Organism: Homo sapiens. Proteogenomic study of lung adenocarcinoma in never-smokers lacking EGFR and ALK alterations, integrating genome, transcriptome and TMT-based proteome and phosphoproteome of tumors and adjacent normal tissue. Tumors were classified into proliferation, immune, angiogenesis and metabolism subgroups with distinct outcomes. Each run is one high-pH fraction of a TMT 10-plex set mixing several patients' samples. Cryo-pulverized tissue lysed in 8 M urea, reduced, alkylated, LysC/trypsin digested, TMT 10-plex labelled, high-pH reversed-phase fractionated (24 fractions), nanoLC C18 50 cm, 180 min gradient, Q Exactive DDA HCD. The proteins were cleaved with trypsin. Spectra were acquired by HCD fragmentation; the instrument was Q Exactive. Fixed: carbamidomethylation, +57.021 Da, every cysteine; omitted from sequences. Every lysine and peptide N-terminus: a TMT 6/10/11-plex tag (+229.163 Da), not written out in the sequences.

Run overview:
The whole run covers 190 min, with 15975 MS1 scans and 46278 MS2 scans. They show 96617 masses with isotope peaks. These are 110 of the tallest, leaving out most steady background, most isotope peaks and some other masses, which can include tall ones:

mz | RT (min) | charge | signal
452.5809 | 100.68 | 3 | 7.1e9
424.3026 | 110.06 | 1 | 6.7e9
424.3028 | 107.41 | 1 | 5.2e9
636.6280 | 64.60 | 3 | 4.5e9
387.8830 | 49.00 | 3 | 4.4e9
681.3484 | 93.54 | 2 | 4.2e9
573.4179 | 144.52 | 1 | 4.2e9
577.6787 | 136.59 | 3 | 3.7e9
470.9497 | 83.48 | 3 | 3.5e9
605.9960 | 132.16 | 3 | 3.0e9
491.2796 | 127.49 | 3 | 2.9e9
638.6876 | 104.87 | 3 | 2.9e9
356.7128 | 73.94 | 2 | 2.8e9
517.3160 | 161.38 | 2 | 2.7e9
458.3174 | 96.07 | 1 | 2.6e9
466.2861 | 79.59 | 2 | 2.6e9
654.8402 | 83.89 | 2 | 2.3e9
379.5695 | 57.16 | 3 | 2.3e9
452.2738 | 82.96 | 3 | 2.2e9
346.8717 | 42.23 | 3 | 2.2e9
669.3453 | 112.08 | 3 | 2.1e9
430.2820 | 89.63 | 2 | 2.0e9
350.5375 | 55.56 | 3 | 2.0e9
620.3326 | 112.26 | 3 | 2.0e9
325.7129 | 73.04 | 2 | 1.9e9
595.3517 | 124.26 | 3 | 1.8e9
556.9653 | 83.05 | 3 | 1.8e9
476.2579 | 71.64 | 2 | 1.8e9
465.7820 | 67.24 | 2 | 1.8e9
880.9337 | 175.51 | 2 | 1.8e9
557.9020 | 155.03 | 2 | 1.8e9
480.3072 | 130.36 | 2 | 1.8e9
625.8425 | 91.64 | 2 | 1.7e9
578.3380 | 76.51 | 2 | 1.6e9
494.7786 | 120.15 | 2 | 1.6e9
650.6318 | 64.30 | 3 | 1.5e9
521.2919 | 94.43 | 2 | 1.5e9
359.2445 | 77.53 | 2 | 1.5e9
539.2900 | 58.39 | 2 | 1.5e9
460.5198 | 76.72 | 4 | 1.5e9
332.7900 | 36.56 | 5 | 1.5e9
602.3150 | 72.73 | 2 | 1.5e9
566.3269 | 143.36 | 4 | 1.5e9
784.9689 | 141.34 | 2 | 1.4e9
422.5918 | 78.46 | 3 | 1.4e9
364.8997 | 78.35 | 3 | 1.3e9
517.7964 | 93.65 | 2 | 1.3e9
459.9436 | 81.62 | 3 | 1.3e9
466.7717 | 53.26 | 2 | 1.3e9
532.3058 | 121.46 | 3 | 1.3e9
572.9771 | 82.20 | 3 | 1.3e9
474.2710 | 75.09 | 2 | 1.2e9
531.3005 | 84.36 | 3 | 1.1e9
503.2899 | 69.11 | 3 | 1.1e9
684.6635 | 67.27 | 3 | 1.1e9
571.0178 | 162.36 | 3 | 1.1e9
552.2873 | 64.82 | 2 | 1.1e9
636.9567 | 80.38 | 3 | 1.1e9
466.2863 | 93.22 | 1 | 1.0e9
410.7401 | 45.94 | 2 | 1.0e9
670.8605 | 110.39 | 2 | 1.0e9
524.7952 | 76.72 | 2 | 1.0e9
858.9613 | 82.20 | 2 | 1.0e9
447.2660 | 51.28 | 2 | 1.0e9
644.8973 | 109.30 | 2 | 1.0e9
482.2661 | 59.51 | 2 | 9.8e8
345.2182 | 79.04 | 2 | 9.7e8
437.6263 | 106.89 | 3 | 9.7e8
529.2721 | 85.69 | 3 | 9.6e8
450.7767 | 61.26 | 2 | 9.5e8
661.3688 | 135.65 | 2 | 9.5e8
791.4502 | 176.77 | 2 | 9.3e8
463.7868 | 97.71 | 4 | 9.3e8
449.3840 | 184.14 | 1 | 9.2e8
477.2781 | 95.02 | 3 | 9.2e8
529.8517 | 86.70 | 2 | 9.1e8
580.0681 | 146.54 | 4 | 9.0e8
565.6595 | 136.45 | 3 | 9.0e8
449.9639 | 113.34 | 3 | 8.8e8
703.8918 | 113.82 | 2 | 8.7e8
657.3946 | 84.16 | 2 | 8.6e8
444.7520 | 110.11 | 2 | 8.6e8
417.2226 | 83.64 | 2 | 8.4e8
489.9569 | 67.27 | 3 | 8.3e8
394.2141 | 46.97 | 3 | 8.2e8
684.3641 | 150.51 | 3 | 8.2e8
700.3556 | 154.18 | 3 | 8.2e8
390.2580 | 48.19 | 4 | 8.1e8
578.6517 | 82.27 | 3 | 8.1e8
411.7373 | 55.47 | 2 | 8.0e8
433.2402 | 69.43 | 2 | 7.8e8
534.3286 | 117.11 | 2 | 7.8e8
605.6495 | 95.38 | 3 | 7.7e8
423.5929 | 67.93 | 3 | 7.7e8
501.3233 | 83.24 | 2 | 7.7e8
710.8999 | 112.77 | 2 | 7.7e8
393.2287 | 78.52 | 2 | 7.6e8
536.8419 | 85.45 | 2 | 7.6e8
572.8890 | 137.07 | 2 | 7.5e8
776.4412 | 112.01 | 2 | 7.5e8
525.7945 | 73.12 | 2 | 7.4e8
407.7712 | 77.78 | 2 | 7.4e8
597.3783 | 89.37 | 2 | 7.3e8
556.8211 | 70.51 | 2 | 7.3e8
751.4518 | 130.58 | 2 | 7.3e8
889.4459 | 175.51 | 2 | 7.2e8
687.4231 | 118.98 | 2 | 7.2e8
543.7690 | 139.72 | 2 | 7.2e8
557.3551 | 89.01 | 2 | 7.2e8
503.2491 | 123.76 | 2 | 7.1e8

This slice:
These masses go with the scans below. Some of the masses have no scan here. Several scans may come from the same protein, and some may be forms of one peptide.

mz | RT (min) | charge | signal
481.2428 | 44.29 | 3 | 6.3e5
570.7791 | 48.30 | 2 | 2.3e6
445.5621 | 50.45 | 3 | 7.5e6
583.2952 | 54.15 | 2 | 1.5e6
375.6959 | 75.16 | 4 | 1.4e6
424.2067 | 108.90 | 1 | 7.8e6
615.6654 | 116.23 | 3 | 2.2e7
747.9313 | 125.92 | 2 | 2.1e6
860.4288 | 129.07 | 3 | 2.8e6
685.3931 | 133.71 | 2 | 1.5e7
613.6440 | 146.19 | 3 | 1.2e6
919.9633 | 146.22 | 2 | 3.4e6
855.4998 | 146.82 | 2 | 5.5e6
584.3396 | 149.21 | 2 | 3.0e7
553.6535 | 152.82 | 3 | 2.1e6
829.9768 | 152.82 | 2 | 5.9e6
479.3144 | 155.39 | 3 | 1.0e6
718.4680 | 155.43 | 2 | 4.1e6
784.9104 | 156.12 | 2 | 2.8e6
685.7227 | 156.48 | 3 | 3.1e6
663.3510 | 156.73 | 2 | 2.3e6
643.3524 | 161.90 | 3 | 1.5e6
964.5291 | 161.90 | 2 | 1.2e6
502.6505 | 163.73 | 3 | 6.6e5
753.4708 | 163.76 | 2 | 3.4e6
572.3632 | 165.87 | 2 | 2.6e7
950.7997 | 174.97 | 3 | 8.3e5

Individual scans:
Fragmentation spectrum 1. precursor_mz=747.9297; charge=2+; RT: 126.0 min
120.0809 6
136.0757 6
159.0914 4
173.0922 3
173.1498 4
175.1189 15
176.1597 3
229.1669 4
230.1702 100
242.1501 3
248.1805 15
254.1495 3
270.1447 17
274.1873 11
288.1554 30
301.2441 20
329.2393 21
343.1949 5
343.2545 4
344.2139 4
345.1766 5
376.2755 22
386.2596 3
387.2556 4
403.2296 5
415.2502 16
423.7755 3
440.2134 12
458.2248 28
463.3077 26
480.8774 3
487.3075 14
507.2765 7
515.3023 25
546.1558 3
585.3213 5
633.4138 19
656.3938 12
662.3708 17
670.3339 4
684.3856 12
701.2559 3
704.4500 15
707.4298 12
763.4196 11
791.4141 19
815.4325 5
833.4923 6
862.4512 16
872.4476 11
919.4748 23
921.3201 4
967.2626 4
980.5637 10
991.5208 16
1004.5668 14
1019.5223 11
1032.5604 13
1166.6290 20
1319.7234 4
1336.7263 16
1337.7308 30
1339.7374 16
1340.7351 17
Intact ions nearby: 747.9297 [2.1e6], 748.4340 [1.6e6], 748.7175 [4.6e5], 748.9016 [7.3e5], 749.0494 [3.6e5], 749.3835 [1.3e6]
Peak assignments: imm. F 120.0809 | cleaved tag 230.1702 | int(AGI) 242.1501 | a1 301.2441 | b1 329.2393 | y5-NH3++ 344.2139 | y1 376.2755 | b2 386.2596 | y2 463.3077 | a3 487.3075 | b3 515.3023 | y4 633.4138 | b4 662.3708 | y5 704.4500 | a5 763.4196 | b5 791.4141 | y6 833.4923 | b6 862.4512 | b7 919.4748 | y7 980.5637 | a8 1004.5668 | b8 1032.5604 | y9 1166.6290
Suggested sequence: VGEFEAGISK
Reliability: 99%
Protein: Elongation factor 1-alpha 1 (EEF1A1, P68104) (or a close relative)

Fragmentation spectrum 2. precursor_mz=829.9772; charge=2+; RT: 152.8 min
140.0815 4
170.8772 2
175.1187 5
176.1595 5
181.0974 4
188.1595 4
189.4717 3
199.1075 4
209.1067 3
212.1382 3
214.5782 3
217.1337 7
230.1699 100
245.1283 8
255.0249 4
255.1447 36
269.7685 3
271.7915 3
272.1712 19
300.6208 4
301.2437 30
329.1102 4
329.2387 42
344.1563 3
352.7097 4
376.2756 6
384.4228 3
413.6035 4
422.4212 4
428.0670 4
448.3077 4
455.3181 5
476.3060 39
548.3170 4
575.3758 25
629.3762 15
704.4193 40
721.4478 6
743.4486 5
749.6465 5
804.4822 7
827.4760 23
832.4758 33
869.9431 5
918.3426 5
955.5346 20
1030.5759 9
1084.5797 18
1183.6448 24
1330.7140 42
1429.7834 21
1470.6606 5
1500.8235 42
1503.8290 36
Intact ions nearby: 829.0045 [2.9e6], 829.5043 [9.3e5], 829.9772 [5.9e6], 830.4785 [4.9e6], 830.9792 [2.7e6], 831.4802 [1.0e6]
Peak assignments: y1 175.1187 | int(PT-H2O) 181.0974 | int(PT) 199.1075 | int(PF-CO) 217.1337 | cleaved tag 230.1699 | int(PF) 245.1283 | y2-NH3 255.1447 | y2 272.1712 | a1 301.2437 | b1 329.2387 | a2 448.3077 | b2 476.3060 | b3 575.3758 | y5 629.3762 | b4 704.4193 | a5 804.4822 | y7 827.4760 | b5 832.4758 | y8 955.5346 | b7 1030.5759 | y9 1084.5797 | y10 1183.6448 | y11 1330.7140
Suggested sequence: VFVEQPTPFLPR
Reliability: 99%
Protein: Multifunctional procollagen lysine hydroxylase and glycosyltransferase LH3 (PLOD3, O60568)

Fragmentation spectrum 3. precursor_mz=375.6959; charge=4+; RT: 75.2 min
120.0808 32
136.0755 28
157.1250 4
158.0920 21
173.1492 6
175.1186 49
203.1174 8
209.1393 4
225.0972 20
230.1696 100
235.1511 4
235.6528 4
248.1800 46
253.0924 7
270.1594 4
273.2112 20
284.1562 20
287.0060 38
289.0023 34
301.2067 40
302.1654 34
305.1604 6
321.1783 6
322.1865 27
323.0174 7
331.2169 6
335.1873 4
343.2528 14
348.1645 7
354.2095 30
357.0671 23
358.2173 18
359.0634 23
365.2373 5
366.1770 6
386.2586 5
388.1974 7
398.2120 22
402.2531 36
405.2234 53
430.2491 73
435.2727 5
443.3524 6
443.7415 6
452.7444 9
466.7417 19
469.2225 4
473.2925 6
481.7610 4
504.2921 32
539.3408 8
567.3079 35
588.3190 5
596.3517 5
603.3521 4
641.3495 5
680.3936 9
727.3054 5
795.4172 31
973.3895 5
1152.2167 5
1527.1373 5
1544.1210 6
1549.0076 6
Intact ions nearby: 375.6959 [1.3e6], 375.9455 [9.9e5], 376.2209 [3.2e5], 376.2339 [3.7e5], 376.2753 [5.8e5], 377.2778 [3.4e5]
Peak assignments: imm. F 120.0808 | y1-NH3 158.0920 | y1 175.1186 | cleaved tag 230.1696 | a1 273.2112 | b3++ 284.1562 | b1 301.2067 | y2-NH3 305.1604 | y2 322.1865 | int(HLD) 366.1770 | b5++ 398.2120 | a2 402.2531 | y3-CH4SO 405.2234 | b2 430.2491 | b6++ 466.7417 | y3 469.2225 | y4-CH4SO 504.2921 | b3 567.3079 | y5-CH4SO 641.3495 | b4 680.3936 | b5 795.4172
Suggested sequence: AEHLDHVM[+15.9949]FR
Reliability: 99%
Protein: Phosphoacetylglucosamine mutase (PGM3, O95394)

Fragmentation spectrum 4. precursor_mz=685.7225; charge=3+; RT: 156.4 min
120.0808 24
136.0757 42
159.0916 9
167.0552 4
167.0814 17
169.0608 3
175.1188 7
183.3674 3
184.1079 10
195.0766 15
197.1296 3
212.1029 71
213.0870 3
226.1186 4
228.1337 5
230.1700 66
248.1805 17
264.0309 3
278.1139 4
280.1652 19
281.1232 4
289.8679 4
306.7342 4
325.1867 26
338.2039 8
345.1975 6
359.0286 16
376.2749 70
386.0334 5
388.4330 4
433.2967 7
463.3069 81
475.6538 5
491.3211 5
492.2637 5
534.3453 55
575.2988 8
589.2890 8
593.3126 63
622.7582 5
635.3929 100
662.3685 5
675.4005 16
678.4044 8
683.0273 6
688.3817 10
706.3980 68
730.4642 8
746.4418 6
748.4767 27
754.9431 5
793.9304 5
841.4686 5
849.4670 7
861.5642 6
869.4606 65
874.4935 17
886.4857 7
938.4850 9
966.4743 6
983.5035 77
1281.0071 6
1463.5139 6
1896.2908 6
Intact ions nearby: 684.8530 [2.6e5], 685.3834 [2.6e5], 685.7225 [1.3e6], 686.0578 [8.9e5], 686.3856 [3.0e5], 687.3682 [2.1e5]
Peak assignments: imm. F 120.0808 | imm. Y 136.0757 | int(NP-CO) 184.1079 | int(NP) 212.1029 | int(NL) 228.1337 | cleaved tag 230.1700 | int(YN) 278.1139 | int(PNL) 325.1867 | b1 345.1975 | y1 376.2749 | y2 463.3069 | b2 492.2637 | y3 534.3453 | b3-H2O 575.2988 | b3 593.3126 | y4 635.3929 | a4 678.4044 | b4-H2O 688.3817 | b4 706.3980 | y5-H2O 730.4642 | y5 748.4767 | a5 841.4686 | y6 861.5642 | b5 869.4606 | b6-NH3 966.4743 | b6 983.5035
Suggested sequence: DFTIYNPNLLTASK
Reliability: 99%
Protein: Vang-like protein 1 (VANGL1, Q8TAA9)

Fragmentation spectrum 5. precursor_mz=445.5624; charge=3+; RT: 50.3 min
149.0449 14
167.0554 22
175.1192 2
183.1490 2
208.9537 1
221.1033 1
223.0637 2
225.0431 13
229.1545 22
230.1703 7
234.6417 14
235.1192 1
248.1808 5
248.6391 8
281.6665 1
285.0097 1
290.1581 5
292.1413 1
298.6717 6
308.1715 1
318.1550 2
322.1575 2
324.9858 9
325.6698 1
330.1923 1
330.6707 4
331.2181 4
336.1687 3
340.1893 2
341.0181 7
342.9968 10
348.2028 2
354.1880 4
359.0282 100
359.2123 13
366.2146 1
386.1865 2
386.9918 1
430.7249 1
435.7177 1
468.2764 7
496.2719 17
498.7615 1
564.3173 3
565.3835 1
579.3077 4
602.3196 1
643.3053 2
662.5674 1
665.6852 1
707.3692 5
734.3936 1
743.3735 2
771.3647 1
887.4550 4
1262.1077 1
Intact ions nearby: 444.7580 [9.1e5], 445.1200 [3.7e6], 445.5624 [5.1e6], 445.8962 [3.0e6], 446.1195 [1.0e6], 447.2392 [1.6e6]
Peak assignments: y2 229.1545 | cleaved tag 230.1703 | b2++ 248.6391 | int(PTH-H2O) 318.1550 | b3++ 322.1575 | a1 331.2181 | int(PTH) 336.1687 | y3-H2O 348.2028 | b1 359.2123 | y3 366.2146 | b4++ 386.1865 | a2 468.2764 | b2 496.2719 | y5 564.3173 | b3-CH4SO 579.3077 | b3 643.3053 | b4-CH4SO 707.3692 | a4 743.3735 | b4 771.3647
Suggested sequence: EHM[+15.9949]QPTHPI
Reliability: 99%
Protein: 14-3-3 protein gamma (YWHAG, P61981)

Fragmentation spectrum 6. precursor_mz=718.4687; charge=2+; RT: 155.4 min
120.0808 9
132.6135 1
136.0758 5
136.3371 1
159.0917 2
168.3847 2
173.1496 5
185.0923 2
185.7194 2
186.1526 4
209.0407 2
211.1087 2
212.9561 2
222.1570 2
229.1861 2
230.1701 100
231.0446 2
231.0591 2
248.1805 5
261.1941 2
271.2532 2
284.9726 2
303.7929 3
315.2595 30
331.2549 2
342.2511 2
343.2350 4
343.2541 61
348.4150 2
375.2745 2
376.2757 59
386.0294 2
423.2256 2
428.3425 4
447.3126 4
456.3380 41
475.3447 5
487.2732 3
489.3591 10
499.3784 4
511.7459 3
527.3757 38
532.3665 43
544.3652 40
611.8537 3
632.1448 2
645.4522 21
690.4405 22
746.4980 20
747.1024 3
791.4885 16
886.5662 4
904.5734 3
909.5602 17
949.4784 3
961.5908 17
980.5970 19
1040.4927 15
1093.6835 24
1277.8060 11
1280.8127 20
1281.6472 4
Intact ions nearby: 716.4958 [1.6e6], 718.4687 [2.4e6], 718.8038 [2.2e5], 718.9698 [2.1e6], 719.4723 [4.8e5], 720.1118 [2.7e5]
Peak assignments: imm. Y 136.0758 | cleaved tag 230.1701 | a1 315.2595 | b1 343.2541 | y1 376.2757 | a2 428.3425 | b2 456.3380 | y2 475.3447 | a3 499.3784 | b3 527.3757 | y3 532.3665 | y4 645.4522 | b4 690.4405 | y5 746.4980 | b5 791.4885 | b6-H2O 886.5662 | b6 904.5734 | y6 909.5602 | b7 961.5908 | y7 980.5970 | y8 1093.6835
Suggested sequence: LLAYTLGVK
Reliability: 99%
Protein: Elongation factor 1-alpha 1 (EEF1A1, P68104) (or a close relative)

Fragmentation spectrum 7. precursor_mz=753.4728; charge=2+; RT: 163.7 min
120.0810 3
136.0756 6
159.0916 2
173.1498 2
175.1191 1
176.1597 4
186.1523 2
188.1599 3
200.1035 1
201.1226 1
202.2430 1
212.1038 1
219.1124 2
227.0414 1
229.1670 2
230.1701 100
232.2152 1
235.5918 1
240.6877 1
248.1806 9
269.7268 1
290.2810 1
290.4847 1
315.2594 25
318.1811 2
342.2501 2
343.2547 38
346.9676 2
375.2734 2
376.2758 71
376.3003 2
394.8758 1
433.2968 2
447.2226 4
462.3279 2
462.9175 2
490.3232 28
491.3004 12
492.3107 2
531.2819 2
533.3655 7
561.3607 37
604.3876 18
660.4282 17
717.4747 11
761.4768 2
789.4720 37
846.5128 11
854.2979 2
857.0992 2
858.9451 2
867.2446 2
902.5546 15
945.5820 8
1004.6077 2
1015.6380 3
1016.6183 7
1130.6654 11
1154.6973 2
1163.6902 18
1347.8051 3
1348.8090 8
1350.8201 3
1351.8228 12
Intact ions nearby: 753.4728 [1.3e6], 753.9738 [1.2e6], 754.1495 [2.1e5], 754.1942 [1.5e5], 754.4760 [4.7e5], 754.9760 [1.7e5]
Peak assignments: imm. F 120.0810 | int(FA) 219.1124 | cleaved tag 230.1701 | a1 315.2594 | int(FAV) 318.1811 | b1 343.2547 | y1 376.2758 | int(FAVE) 447.2226 | a2 462.3279 | b2 490.3232 | y2 491.3004 | a3 533.3655 | b3 561.3607 | y3 604.3876 | b4 660.4282 | y4 717.4747 | a5 761.4768 | b5 789.4720 | y5 846.5128 | b6 902.5546 | y6 945.5820 | b7 1015.6380 | y7 1016.6183 | b8 1130.6654 | y8 1163.6902
Suggested sequence: IFAVEILDK
Reliability: 99%
Protein: Tudor domain-containing protein 7 (TDRD7, Q8NHU6)

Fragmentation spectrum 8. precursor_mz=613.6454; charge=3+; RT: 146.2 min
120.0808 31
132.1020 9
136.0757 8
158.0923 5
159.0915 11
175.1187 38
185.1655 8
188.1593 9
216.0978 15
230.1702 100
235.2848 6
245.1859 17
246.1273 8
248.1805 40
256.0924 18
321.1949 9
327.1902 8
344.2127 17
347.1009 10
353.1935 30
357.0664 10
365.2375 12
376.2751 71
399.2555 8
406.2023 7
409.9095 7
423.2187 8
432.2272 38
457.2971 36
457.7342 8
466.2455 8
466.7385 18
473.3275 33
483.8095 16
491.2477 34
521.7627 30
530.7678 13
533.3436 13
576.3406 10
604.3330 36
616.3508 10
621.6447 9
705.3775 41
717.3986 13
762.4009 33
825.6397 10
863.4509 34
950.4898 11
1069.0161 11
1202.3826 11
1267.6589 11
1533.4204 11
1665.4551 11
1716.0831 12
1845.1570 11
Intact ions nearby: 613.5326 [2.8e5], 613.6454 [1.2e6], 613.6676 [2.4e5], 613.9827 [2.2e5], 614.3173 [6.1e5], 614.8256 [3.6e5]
Peak assignments: y1 132.1020 | cleaved tag 230.1702 | y2 245.1859 | b1 344.2127 | int(ADC) 347.1009 | b2 491.2477 | a3 576.3406 | b3 604.3330 | b4 705.3775 | b5 762.4009 | b6 863.4509 | b7 950.4898
Suggested sequence: NM[+15.9949]ITGTSQADCAVLI
Reliability: 99%
Protein: Elongation factor 1-alpha 1 (EEF1A1, P68104) (or a close relative)

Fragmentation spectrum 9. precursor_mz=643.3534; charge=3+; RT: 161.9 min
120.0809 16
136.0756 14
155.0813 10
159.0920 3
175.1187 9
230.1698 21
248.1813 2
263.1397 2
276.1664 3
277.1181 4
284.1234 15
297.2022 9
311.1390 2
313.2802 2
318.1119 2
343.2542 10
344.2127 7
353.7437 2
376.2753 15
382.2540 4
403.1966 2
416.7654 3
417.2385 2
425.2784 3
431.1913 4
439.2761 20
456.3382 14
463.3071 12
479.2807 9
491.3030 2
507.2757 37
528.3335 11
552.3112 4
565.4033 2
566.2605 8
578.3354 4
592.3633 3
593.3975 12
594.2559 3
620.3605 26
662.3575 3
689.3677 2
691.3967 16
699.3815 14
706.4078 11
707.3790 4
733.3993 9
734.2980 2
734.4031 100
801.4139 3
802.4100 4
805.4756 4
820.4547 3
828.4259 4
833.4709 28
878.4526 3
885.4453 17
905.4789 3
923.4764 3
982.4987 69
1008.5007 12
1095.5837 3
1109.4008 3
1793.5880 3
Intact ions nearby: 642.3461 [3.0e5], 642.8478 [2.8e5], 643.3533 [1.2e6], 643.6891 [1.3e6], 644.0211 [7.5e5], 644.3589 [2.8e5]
Peak assignments: imm. F 120.0809 | imm. Y 136.0756 | int(PG) 155.0813 | y1 175.1187 | cleaved tag 230.1698 | y2 276.1664 | int(EF) 277.1181 | int(PGE) 284.1234 | int(FY) 311.1390 | b1 344.2127 | int(PGEF) 431.1913 | a2 479.2807 | b2 507.2757 | y4 552.3112 | a3 592.3633 | int(PGEFY) 594.2559 | b3 620.3605 | y5 699.3815 | a4 706.4078 | b4 734.4031 | a5 805.4756 | y6 828.4259 | b5 833.4709 | y7 885.4453 | y8 982.4987 | y9 1095.5837
Suggested sequence: NYLNVLPGEFYITR
Reliability: 99%
Protein: Ferry endosomal RAB5 effector complex subunit 3 (FERRY3, Q9NQ89)

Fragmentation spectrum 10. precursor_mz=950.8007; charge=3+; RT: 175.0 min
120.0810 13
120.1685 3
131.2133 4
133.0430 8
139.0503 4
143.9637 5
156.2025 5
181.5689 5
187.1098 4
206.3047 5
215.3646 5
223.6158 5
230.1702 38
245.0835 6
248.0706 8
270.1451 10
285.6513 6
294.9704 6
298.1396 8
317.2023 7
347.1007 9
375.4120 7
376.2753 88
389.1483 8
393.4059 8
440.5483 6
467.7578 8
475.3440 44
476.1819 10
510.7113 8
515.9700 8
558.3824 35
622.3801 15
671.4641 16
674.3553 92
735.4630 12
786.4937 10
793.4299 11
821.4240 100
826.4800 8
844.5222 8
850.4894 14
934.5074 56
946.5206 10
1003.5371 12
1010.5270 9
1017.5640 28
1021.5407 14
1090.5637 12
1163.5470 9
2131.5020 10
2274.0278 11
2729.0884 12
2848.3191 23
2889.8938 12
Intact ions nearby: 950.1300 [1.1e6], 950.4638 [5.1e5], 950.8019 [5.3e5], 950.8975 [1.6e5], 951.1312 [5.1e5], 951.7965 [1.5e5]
Peak assignments: imm. F 120.0810 | imm. C(cam) 133.0430 | cleaved tag 230.1702 | int(SC) 248.0706 | b1 317.2023 | int(ACD) 347.1007 | y1 376.2753 | int(CLD) 389.1483 | y2 475.3440 | int(SCLD) 476.1819 | y3-CH4SO 558.3824 | y3 622.3801 | y4-CH4SO 671.4641 | b4 674.3553 | y4 735.4630 | y5-CH4SO 786.4937 | a5 793.4299 | b5 821.4240 | y5 850.4894 | b6 934.5074 | y6-CH4SO 946.5206 | b7-H2O 1003.5371 | y6 1010.5270 | y7-CH4SO 1017.5640 | b7 1021.5407
Suggested sequence: SIEDFISCLDSAAEACDIM[+15.9949]VK picked at isotope +2
Reliability: 99%
Protein: E3 UFM1-protein ligase 1 (UFL1, O94874)

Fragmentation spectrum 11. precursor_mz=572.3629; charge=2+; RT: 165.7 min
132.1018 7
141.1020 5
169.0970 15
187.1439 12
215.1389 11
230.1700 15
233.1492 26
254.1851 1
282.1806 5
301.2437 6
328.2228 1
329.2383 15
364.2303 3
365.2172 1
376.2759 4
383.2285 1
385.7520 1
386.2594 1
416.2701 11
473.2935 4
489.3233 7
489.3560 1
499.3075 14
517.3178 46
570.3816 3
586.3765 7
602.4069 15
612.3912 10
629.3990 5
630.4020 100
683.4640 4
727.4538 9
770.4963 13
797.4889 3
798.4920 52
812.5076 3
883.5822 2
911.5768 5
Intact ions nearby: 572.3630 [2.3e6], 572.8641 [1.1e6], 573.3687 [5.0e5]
Peak assignments: y1 132.1018 | int(PA-CO) 141.1020 | int(PA) 169.0970 | y2-H2O 215.1389 | cleaved tag 230.1700 | y2 233.1492 | int(LPA) 282.1806 | a1 301.2437 | y3-H2O 328.2228 | b1 329.2383 | int(TLPA) 383.2285 | b2 416.2701 | a3 489.3233 | b3-H2O 499.3075 | b3 517.3178 | a4 602.4069 | b4-H2O 612.3912 | b4 630.4020 | b5 727.4538 | a6 770.4963 | b6 798.4920 | a7 883.5822 | b7 911.5768
Suggested sequence: VSTLPAITL
Reliability: 99%
Protein: Cathepsin D (CTSD, P07339)

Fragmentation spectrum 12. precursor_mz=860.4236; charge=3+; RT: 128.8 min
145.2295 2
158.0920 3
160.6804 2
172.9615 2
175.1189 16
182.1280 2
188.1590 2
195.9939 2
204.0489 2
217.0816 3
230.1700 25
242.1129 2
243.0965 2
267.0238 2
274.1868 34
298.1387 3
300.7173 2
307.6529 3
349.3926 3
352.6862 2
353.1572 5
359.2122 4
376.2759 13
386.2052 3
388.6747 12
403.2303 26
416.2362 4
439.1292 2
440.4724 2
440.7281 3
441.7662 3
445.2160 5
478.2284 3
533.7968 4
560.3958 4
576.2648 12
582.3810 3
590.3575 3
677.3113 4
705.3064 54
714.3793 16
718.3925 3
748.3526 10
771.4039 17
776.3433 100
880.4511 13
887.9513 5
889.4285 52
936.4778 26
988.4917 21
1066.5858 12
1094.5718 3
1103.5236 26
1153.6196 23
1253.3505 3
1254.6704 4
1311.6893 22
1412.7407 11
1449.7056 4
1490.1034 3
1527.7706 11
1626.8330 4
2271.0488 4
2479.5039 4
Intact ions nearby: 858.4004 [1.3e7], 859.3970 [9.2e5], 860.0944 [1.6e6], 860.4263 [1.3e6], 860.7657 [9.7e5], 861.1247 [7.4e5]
Peak assignments: y1-NH3 158.0920 | y1 175.1189 | int(DT) 217.0816 | cleaved tag 230.1700 | y2 274.1868 | b1 359.2122 | y7++ 386.2052 | y3 403.2303 | b2 416.2362 | b3 576.2648 | a4 677.3113 | b4 705.3064 | y6 714.3793 | a5 748.3526 | y7 771.4039 | b5 776.3433 | b6 889.4285 | b7 988.4917 | y10-CH4SO 1066.5858 | b8 1103.5236 | y11-CH4SO 1153.6196 | y12-CH4SO 1254.6704 | y13-CH4SO 1311.6893 | y14-CH4SO 1412.7407 | y15-CH4SO 1527.7706 | y16-CH4SO 1626.8330
Suggested sequence: EGCEAIVDTGTSLM[+15.9949]VGPVDEVR
Reliability: 99%
Protein: Cathepsin D (CTSD, P07339)

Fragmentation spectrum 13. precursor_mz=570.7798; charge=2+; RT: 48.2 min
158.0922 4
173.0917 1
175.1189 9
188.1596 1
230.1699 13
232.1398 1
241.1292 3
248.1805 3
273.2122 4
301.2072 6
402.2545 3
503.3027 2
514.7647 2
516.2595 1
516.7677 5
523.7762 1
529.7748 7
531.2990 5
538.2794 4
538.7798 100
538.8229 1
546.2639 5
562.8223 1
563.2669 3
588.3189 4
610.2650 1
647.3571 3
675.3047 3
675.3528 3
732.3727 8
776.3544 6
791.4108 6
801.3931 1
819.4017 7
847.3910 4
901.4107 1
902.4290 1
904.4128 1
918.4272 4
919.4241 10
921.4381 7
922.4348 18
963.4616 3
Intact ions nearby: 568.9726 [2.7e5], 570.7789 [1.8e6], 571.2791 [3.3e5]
Peak assignments: y1-NH3 158.0922 | y1 175.1189 | cleaved tag 230.1699 | a1 273.2122 | b1 301.2072 | b2 402.2545 | a3 503.3027 | b3 531.2990 | precursor-CH4SO++ 538.7798 | y6-CH4SO 546.2639 | b4 588.3189 | y6 610.2650 | a5 647.3571 | y7-CH4SO 675.3047 | b5 675.3528 | b6 732.3727 | y8-CH4SO 776.3544 | a7 791.4108 | b7-H2O 801.3931 | b7 819.4017
Suggested sequence: ATEGSGSM[+15.9949]R
Reliability: 99%
Protein: E3 UFM1-protein ligase 1 (UFL1, O94874)

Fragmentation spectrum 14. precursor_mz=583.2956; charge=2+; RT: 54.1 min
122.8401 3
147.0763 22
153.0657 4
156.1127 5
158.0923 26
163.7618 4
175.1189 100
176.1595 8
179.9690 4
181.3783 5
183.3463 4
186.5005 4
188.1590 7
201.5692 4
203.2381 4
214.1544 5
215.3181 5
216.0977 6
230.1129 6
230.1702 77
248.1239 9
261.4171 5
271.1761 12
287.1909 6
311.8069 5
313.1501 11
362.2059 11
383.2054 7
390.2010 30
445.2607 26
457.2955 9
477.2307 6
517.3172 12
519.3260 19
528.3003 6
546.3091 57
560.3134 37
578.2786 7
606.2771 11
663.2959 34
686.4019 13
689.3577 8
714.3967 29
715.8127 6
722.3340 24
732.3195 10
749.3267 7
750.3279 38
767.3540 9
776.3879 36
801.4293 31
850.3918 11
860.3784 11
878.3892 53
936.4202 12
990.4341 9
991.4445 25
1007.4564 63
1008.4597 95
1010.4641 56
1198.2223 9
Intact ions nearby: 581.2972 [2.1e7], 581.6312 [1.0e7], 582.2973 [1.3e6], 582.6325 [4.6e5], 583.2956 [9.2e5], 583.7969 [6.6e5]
Peak assignments: y1-NH3 158.0923 | y1 175.1189 | cleaved tag 230.1702 | y2-NH3 271.1761 | a1 362.2059 | b1 390.2010 | b2 477.2307 | y5 560.3134 | a3 578.2786 | b3 606.2771 | b4 663.2959 | y6 689.3577 | a5 722.3340 | b5-H2O 732.3195 | b5 750.3279 | y7 776.3879 | a6 850.3918 | b6-H2O 860.3784 | b6 878.3892
Suggested sequence: CSEGSQLR
Reliability: 99%
Protein: Properdin (CFP, P27918)

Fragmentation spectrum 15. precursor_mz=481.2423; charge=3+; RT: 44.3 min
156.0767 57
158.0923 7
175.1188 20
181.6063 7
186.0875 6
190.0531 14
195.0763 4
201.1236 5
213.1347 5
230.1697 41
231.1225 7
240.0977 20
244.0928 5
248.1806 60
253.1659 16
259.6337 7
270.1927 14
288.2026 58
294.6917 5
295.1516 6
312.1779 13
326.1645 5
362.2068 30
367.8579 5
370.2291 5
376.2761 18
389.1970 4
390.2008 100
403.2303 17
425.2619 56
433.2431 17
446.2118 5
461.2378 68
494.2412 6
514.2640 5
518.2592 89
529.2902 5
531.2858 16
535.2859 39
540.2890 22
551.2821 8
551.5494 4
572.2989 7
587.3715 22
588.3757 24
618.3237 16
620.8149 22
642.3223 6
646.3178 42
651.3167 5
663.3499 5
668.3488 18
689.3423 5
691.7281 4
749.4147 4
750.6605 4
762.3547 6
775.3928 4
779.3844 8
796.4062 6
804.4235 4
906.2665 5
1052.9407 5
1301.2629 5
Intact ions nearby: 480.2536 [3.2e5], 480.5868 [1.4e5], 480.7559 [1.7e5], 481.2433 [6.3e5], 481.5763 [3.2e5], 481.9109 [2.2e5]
Peak assignments: y1 156.0767 | int(GQ-CO) 158.0923 | int(GQ) 186.0875 | y3++ 213.1347 | cleaved tag 230.1697 | int(QD) 244.0928 | int(IR) 270.1927 | y2-NH3 295.1516 | y2 312.1779 | y5-NH3++ 326.1645 | a1 362.2068 | b1 390.2008 | y3 425.2619 | a2 433.2431 | b2 461.2378 | b3 518.2592 | y4 540.2890 | a4 618.3237 | b4 646.3178 | y5-NH3 651.3167 | y5 668.3488 | y6-NH3 779.3844 | y6 796.4062
Suggested sequence: CAGQQQDIRH
Reliability: 99%
Protein: Properdin (CFP, P27918)

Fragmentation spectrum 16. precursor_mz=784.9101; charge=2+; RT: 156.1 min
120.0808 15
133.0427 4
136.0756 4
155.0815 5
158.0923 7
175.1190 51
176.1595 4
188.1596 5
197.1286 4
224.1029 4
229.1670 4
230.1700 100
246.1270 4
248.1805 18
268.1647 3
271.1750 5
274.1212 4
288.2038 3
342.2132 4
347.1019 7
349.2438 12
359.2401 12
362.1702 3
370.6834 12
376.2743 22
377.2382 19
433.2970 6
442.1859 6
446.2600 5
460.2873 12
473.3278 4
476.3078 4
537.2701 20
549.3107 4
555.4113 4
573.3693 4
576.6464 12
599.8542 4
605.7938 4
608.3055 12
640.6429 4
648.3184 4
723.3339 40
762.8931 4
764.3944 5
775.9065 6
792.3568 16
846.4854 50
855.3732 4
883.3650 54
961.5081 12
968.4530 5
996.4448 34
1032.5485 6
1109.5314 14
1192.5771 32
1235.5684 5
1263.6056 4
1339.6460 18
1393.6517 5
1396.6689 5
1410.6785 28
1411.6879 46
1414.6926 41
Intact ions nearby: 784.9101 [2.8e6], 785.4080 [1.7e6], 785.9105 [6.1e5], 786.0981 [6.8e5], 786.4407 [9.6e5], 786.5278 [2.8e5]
Peak assignments: imm. F 120.0808 | imm. C(cam) 133.0427 | y1-NH3 158.0923 | y1 175.1190 | cleaved tag 230.1700 | int(CI-CO) 246.1270 | y2-NH3 271.1750 | int(CI) 274.1212 | y2 288.2038 | y3-NH3 342.2132 | int(CAD) 347.1019 | a1 349.2438 | y3 359.2401 | b1 377.2382 | y4 460.2873 | b2 537.2701 | y5 573.3693 | b3 608.3055 | b4 723.3339 | precursor-H2O++ 775.9065 | y7 846.4854 | a5 855.3732 | b5 883.3650 | y8 961.5081 | a6 968.4530 | b6 996.4448 | y9 1032.5485 | b7 1109.5314 | y10 1192.5771 | b9-H2O 1263.6056
Suggested sequence: FCADCIITALR
Reliability: 99%
Protein: E3 ubiquitin-protein ligase RING2 (RNF2, Q99496)

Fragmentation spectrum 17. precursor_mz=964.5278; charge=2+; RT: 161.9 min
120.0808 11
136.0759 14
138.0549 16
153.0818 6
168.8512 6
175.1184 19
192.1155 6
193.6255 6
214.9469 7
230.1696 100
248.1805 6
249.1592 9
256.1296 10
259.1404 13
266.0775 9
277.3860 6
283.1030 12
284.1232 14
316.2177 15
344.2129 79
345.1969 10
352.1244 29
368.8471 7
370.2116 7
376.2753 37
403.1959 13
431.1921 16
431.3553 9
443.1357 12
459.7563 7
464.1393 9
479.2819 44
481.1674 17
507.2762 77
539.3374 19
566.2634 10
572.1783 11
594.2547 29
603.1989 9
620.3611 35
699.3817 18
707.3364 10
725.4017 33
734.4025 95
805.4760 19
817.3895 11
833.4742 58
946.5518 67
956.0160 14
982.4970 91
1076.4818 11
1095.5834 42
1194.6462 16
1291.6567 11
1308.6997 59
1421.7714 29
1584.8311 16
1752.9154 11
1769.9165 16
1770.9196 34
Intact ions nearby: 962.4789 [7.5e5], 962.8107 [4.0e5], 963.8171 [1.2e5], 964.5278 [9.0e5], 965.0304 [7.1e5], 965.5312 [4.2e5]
Same neutral mass as scan 9, in a different charge state and at about the same time. The peaks in common include scan 9's b2, b3, b4, b5, y1, y5, y8 and y9.
Peak assignments: imm. F 120.0808 | imm. Y 136.0759 | y1 175.1184 | cleaved tag 230.1696 | y2-NH3 259.1404 | int(PGE) 284.1232 | a1 316.2177 | b1 344.2129 | int(PGEF) 431.1921 | a2 479.2819 | b2 507.2762 | int(PGEFY) 594.2547 | b3 620.3611 | y5 699.3817 | int(PGEFYI) 707.3364 | b4 734.4025 | a5 805.4760 | b5 833.4742 | b6 946.5518 | precursor-NH3++ 956.0160 | y8 982.4970 | y9 1095.5834 | y10 1194.6462 | y11-NH3 1291.6567 | y11 1308.6997 | y12 1421.7714 | y13 1584.8311
Suggested sequence: NYLNVLPGEFYITR
Reliability: 99%
Protein: Ferry endosomal RAB5 effector complex subunit 3 (FERRY3, Q9NQ89)

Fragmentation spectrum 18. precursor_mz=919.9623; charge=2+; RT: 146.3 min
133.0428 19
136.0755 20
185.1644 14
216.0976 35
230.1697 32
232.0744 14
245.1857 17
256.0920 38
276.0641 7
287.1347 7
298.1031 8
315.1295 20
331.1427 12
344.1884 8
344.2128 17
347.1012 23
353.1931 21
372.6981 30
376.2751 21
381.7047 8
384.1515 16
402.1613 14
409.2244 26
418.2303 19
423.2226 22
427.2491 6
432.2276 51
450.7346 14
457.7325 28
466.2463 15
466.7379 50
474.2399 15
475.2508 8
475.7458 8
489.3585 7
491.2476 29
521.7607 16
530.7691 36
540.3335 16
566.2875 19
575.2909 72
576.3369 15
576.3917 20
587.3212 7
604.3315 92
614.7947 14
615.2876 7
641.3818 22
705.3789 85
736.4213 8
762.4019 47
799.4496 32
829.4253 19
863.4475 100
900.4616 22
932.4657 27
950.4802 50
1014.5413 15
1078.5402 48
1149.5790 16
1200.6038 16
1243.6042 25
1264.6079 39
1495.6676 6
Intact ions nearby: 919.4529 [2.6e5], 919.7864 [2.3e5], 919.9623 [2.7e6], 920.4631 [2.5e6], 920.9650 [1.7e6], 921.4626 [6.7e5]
The same neutral mass as scan 8, in a different charge state and at about the same time. The peaks in common include scan 8's b1, b2, b3, b4, b5, b6, b7 and y2.
Peak assignments: imm. C(cam) 133.0428 | cleaved tag 230.1697 | y2 245.1857 | int(SQA) 287.1347 | int(QAD) 315.1295 | int(CAV) 331.1427 | b1 344.2128 | int(ADC) 347.1012 | int(SQAD) 402.1613 | b2-CH4SO 427.2491 | b2 491.2476 | b3-CH4SO 540.3335 | a3 576.3369 | b3 604.3315 | b4-CH4SO 641.3818 | b4 705.3789 | b5 762.4019 | b6-CH4SO 799.4496 | b6 863.4475 | b7-H2O 932.4657 | b7 950.4802 | b8-CH4SO 1014.5413 | b8 1078.5402 | b9 1149.5790 | b10-CH4SO 1200.6038 | b10 1264.6079 | b12 1495.6676
Suggested sequence: NM[+15.9949]ITGTSQADCAVLI
Reliability: 99%
Protein: Elongation factor 1-alpha 1 (EEF1A1, P68104) (or a close relative)

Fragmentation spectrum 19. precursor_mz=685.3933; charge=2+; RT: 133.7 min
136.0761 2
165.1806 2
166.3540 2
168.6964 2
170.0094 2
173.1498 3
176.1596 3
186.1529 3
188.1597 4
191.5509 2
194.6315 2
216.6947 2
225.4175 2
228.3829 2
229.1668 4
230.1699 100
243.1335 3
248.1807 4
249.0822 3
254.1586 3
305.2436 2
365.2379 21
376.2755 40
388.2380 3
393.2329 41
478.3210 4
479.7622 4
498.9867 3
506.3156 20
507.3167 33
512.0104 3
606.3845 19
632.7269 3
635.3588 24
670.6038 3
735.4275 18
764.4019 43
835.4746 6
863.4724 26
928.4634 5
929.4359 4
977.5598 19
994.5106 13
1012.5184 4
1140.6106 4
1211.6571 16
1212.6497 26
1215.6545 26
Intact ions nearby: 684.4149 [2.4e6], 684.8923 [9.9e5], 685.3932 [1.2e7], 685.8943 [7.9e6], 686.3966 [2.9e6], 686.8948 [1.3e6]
Peak assignments: imm. Y 136.0761 | cleaved tag 230.1699 | int(LE) 243.1335 | a1 365.2379 | y1 376.2755 | b1 393.2329 | a2 478.3210 | b2 506.3156 | y2 507.3167 | y3 606.3845 | b3 635.3588 | y4 735.4275 | b4 764.4019 | a5 835.4746 | b5 863.4724 | y6 977.5598 | b6 994.5106
Suggested sequence: YLEEVMK
Reliability: 99%
Protein: Phosphoacetylglucosamine mutase (PGM3, O95394)

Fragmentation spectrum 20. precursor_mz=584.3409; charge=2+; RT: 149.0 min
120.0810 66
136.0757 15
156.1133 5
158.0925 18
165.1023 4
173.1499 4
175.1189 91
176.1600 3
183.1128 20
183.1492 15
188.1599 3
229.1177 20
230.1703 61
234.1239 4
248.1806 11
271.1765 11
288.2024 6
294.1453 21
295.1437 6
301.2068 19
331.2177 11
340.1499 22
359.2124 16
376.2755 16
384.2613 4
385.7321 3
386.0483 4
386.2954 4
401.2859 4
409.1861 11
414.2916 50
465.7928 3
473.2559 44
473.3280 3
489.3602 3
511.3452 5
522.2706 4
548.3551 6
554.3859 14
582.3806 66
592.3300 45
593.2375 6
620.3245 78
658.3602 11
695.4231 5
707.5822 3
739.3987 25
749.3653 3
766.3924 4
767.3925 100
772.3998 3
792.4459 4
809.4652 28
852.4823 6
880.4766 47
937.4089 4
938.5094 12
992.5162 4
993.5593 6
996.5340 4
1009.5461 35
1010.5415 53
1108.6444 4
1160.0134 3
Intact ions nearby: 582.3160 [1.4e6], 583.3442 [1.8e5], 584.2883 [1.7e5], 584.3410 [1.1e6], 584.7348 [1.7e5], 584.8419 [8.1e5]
Peak assignments: imm. F 120.0810 | y1-NH3 158.0925 | y1 175.1189 | cleaved tag 230.1703 | y2-NH3 271.1765 | y2 288.2024 | int(FF) 295.1437 | a1 331.2177 | b1 359.2124 | y3-NH3 384.2613 | y3 401.2859 | int(NFF) 409.1861 | b2 473.2559 | int(NFFL) 522.2706 | y4 548.3551 | a3 592.3300 | b3 620.3245 | y5 695.4231 | a4 739.3987 | b4 767.3925 | y6-NH3 792.4459 | y6 809.4652 | a5 852.4823 | b5 880.4766 | b6 993.5593
Suggested sequence: ENFFLLR
Reliability: 65%
Close rivals: ENFFILR 30%
Protein: Serine/threonine-protein phosphatase PP1-beta catalytic subunit (PPP1CB, P62140) (or a close relative)

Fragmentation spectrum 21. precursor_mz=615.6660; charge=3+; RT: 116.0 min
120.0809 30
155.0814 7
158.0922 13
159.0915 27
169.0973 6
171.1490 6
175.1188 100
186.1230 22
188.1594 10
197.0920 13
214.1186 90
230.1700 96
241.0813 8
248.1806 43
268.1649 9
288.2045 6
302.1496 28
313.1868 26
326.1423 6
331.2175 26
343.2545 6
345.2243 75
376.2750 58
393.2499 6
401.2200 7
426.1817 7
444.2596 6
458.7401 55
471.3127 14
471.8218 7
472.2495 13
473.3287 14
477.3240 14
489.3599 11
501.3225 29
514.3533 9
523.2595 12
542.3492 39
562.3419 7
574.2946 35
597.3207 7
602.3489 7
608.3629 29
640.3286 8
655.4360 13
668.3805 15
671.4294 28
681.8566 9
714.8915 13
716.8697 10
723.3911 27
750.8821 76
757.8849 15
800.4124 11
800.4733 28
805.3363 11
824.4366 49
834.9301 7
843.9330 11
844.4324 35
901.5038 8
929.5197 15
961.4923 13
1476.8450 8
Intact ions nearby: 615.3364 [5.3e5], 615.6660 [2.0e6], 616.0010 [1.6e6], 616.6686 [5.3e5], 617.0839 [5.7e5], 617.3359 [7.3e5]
Peak assignments: y1-NH3 158.0922 | imm. W 159.0915 | y1 175.1188 | cleaved tag 230.1700 | b1 331.2175 | y3 345.2243 | y8++ 458.7401 | a3 473.3287 | b3 501.3225 | y9++ 523.2595 | y6 574.2946 | b5 671.4294 | b12++ 750.8821 | y14++ 757.8849 | b13++ 800.4124 | b6 800.4733 | b7 929.5197
Suggested sequence: TLGLGEEWRGGDVAR
Reliability: 99%
Protein: Multifunctional procollagen lysine hydroxylase and glycosyltransferase LH3 (PLOD3, O60568)

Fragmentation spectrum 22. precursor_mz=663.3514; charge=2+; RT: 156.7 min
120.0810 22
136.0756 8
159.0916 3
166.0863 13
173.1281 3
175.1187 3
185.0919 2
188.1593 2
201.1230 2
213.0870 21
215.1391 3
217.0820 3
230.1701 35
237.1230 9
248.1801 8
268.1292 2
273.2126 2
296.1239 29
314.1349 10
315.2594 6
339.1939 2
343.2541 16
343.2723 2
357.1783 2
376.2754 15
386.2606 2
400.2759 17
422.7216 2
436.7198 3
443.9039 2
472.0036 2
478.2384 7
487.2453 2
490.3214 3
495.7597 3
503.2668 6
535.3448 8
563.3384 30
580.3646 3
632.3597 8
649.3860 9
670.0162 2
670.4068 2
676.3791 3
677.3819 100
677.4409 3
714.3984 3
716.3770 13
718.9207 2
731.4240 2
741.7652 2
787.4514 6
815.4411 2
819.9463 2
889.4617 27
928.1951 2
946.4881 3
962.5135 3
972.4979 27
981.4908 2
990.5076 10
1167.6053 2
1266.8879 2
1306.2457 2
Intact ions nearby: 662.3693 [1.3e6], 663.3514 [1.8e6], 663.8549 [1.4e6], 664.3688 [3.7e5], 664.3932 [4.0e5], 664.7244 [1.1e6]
Peak assignments: imm. F 120.0810 | imm. Y 136.0756 | y1 166.0863 | int(TV-CO) 173.1281 | int(PD-CO) 185.0919 | int(TV) 201.1230 | int(PD) 213.0870 | int(DT) 217.0820 | cleaved tag 230.1701 | y2 237.1230 | int(PDT-H2O) 296.1239 | int(PDT) 314.1349 | a1 315.2594 | b1 343.2541 | b2 400.2759 | a3 535.3448 | b3 563.3384 | a4 649.3860 | b4 677.3819 | b6 889.4617 | a7 962.5135 | b7-H2O 972.4979 | b7 990.5076
Suggested sequence: IGYNPDTVAF
Reliability: 99%
Protein: Elongation factor 1-alpha 1 (EEF1A1, P68104) (or a close relative)

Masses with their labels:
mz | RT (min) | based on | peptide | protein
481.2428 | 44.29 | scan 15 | CAGQQQDIRH | CFP
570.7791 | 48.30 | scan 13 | ATEGSGSM[+15.9949]R | UFL1
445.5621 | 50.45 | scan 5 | EHM[+15.9949]QPTHPI | YWHAG
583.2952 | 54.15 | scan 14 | CSEGSQLR | CFP
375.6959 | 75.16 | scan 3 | AEHLDHVM[+15.9949]FR | PGM3
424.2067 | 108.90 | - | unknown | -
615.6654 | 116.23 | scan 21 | TLGLGEEWRGGDVAR | PLOD3
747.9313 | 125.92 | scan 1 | VGEFEAGISK | EEF1A1 (or a close relative)
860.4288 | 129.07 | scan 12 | EGCEAIVDTGTSLM[+15.9949]VGPVDEVR | CTSD
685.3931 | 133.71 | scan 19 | YLEEVMK | PGM3
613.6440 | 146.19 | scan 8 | NM[+15.9949]ITGTSQADCAVLI | EEF1A1 (or a close relative)
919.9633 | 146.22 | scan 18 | NM[+15.9949]ITGTSQADCAVLI | EEF1A1 (or a close relative)
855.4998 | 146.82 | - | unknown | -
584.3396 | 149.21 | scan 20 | ENFFLLR (I or L uncertain) | PPP1CB (or a close relative)
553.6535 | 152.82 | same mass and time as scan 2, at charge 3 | VFVEQPTPFLPR | PLOD3
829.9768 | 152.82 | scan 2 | VFVEQPTPFLPR | PLOD3
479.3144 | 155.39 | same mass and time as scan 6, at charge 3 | LLAYTLGVK | EEF1A1 (or a close relative)
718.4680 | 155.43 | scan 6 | LLAYTLGVK | EEF1A1 (or a close relative)
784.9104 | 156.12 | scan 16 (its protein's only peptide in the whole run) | FCADCIITALR | RNF2 (rests on one peptide)
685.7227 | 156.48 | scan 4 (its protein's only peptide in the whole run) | DFTIYNPNLLTASK | VANGL1 (rests on one peptide)
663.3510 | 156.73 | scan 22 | IGYNPDTVAF | EEF1A1 (or a close relative)
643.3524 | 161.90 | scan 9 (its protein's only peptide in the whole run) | NYLNVLPGEFYITR | FERRY3 (rests on one peptide)
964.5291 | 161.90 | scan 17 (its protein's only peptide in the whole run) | NYLNVLPGEFYITR | FERRY3 (rests on one peptide)
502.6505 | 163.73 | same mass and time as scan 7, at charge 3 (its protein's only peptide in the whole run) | IFAVEILDK | TDRD7 (rests on one peptide)
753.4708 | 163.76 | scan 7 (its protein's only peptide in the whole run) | IFAVEILDK | TDRD7 (rests on one peptide)
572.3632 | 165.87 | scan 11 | VSTLPAITL | CTSD
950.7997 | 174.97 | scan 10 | SIEDFISCLDSAAEACDIM[+15.9949]VK picked at isotope +2 | UFL1

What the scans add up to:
- Scans 1, 6, 8, 18 and 22: 4 peptides of Elongation factor 1-alpha 1 (EEF1A1, P68104). These scans cover residues 101-115, 120-129, 138-146 and 181-190 of its 462 residues. Each could also come from a close relative.
- Scans 2 and 21: 2 peptides of Multifunctional procollagen lysine hydroxylase and glycosyltransferase LH3 (PLOD3, O60568). These scans cover residues 68-82 and 302-313 of its 738 residues.
- Scans 3 and 19: 2 peptides of Phosphoacetylglucosamine mutase (PGM3, O95394). These scans cover residues 32-41 and 337-343 of its 542 residues.
- Scans 10 and 13: 2 peptides of E3 UFM1-protein ligase 1 (UFL1, O94874). These scans cover residues 425-433 and 634-654 of its 794 residues.
- Scans 11 and 12: 2 peptides of Cathepsin D (CTSD, P07339). These scans cover residues 288-309 and 332-340 of its 412 residues.
- Scans 14 and 15: 2 peptides of Properdin (CFP, P27918). These scans cover residues 93-100 and 360-369 of its 469 residues.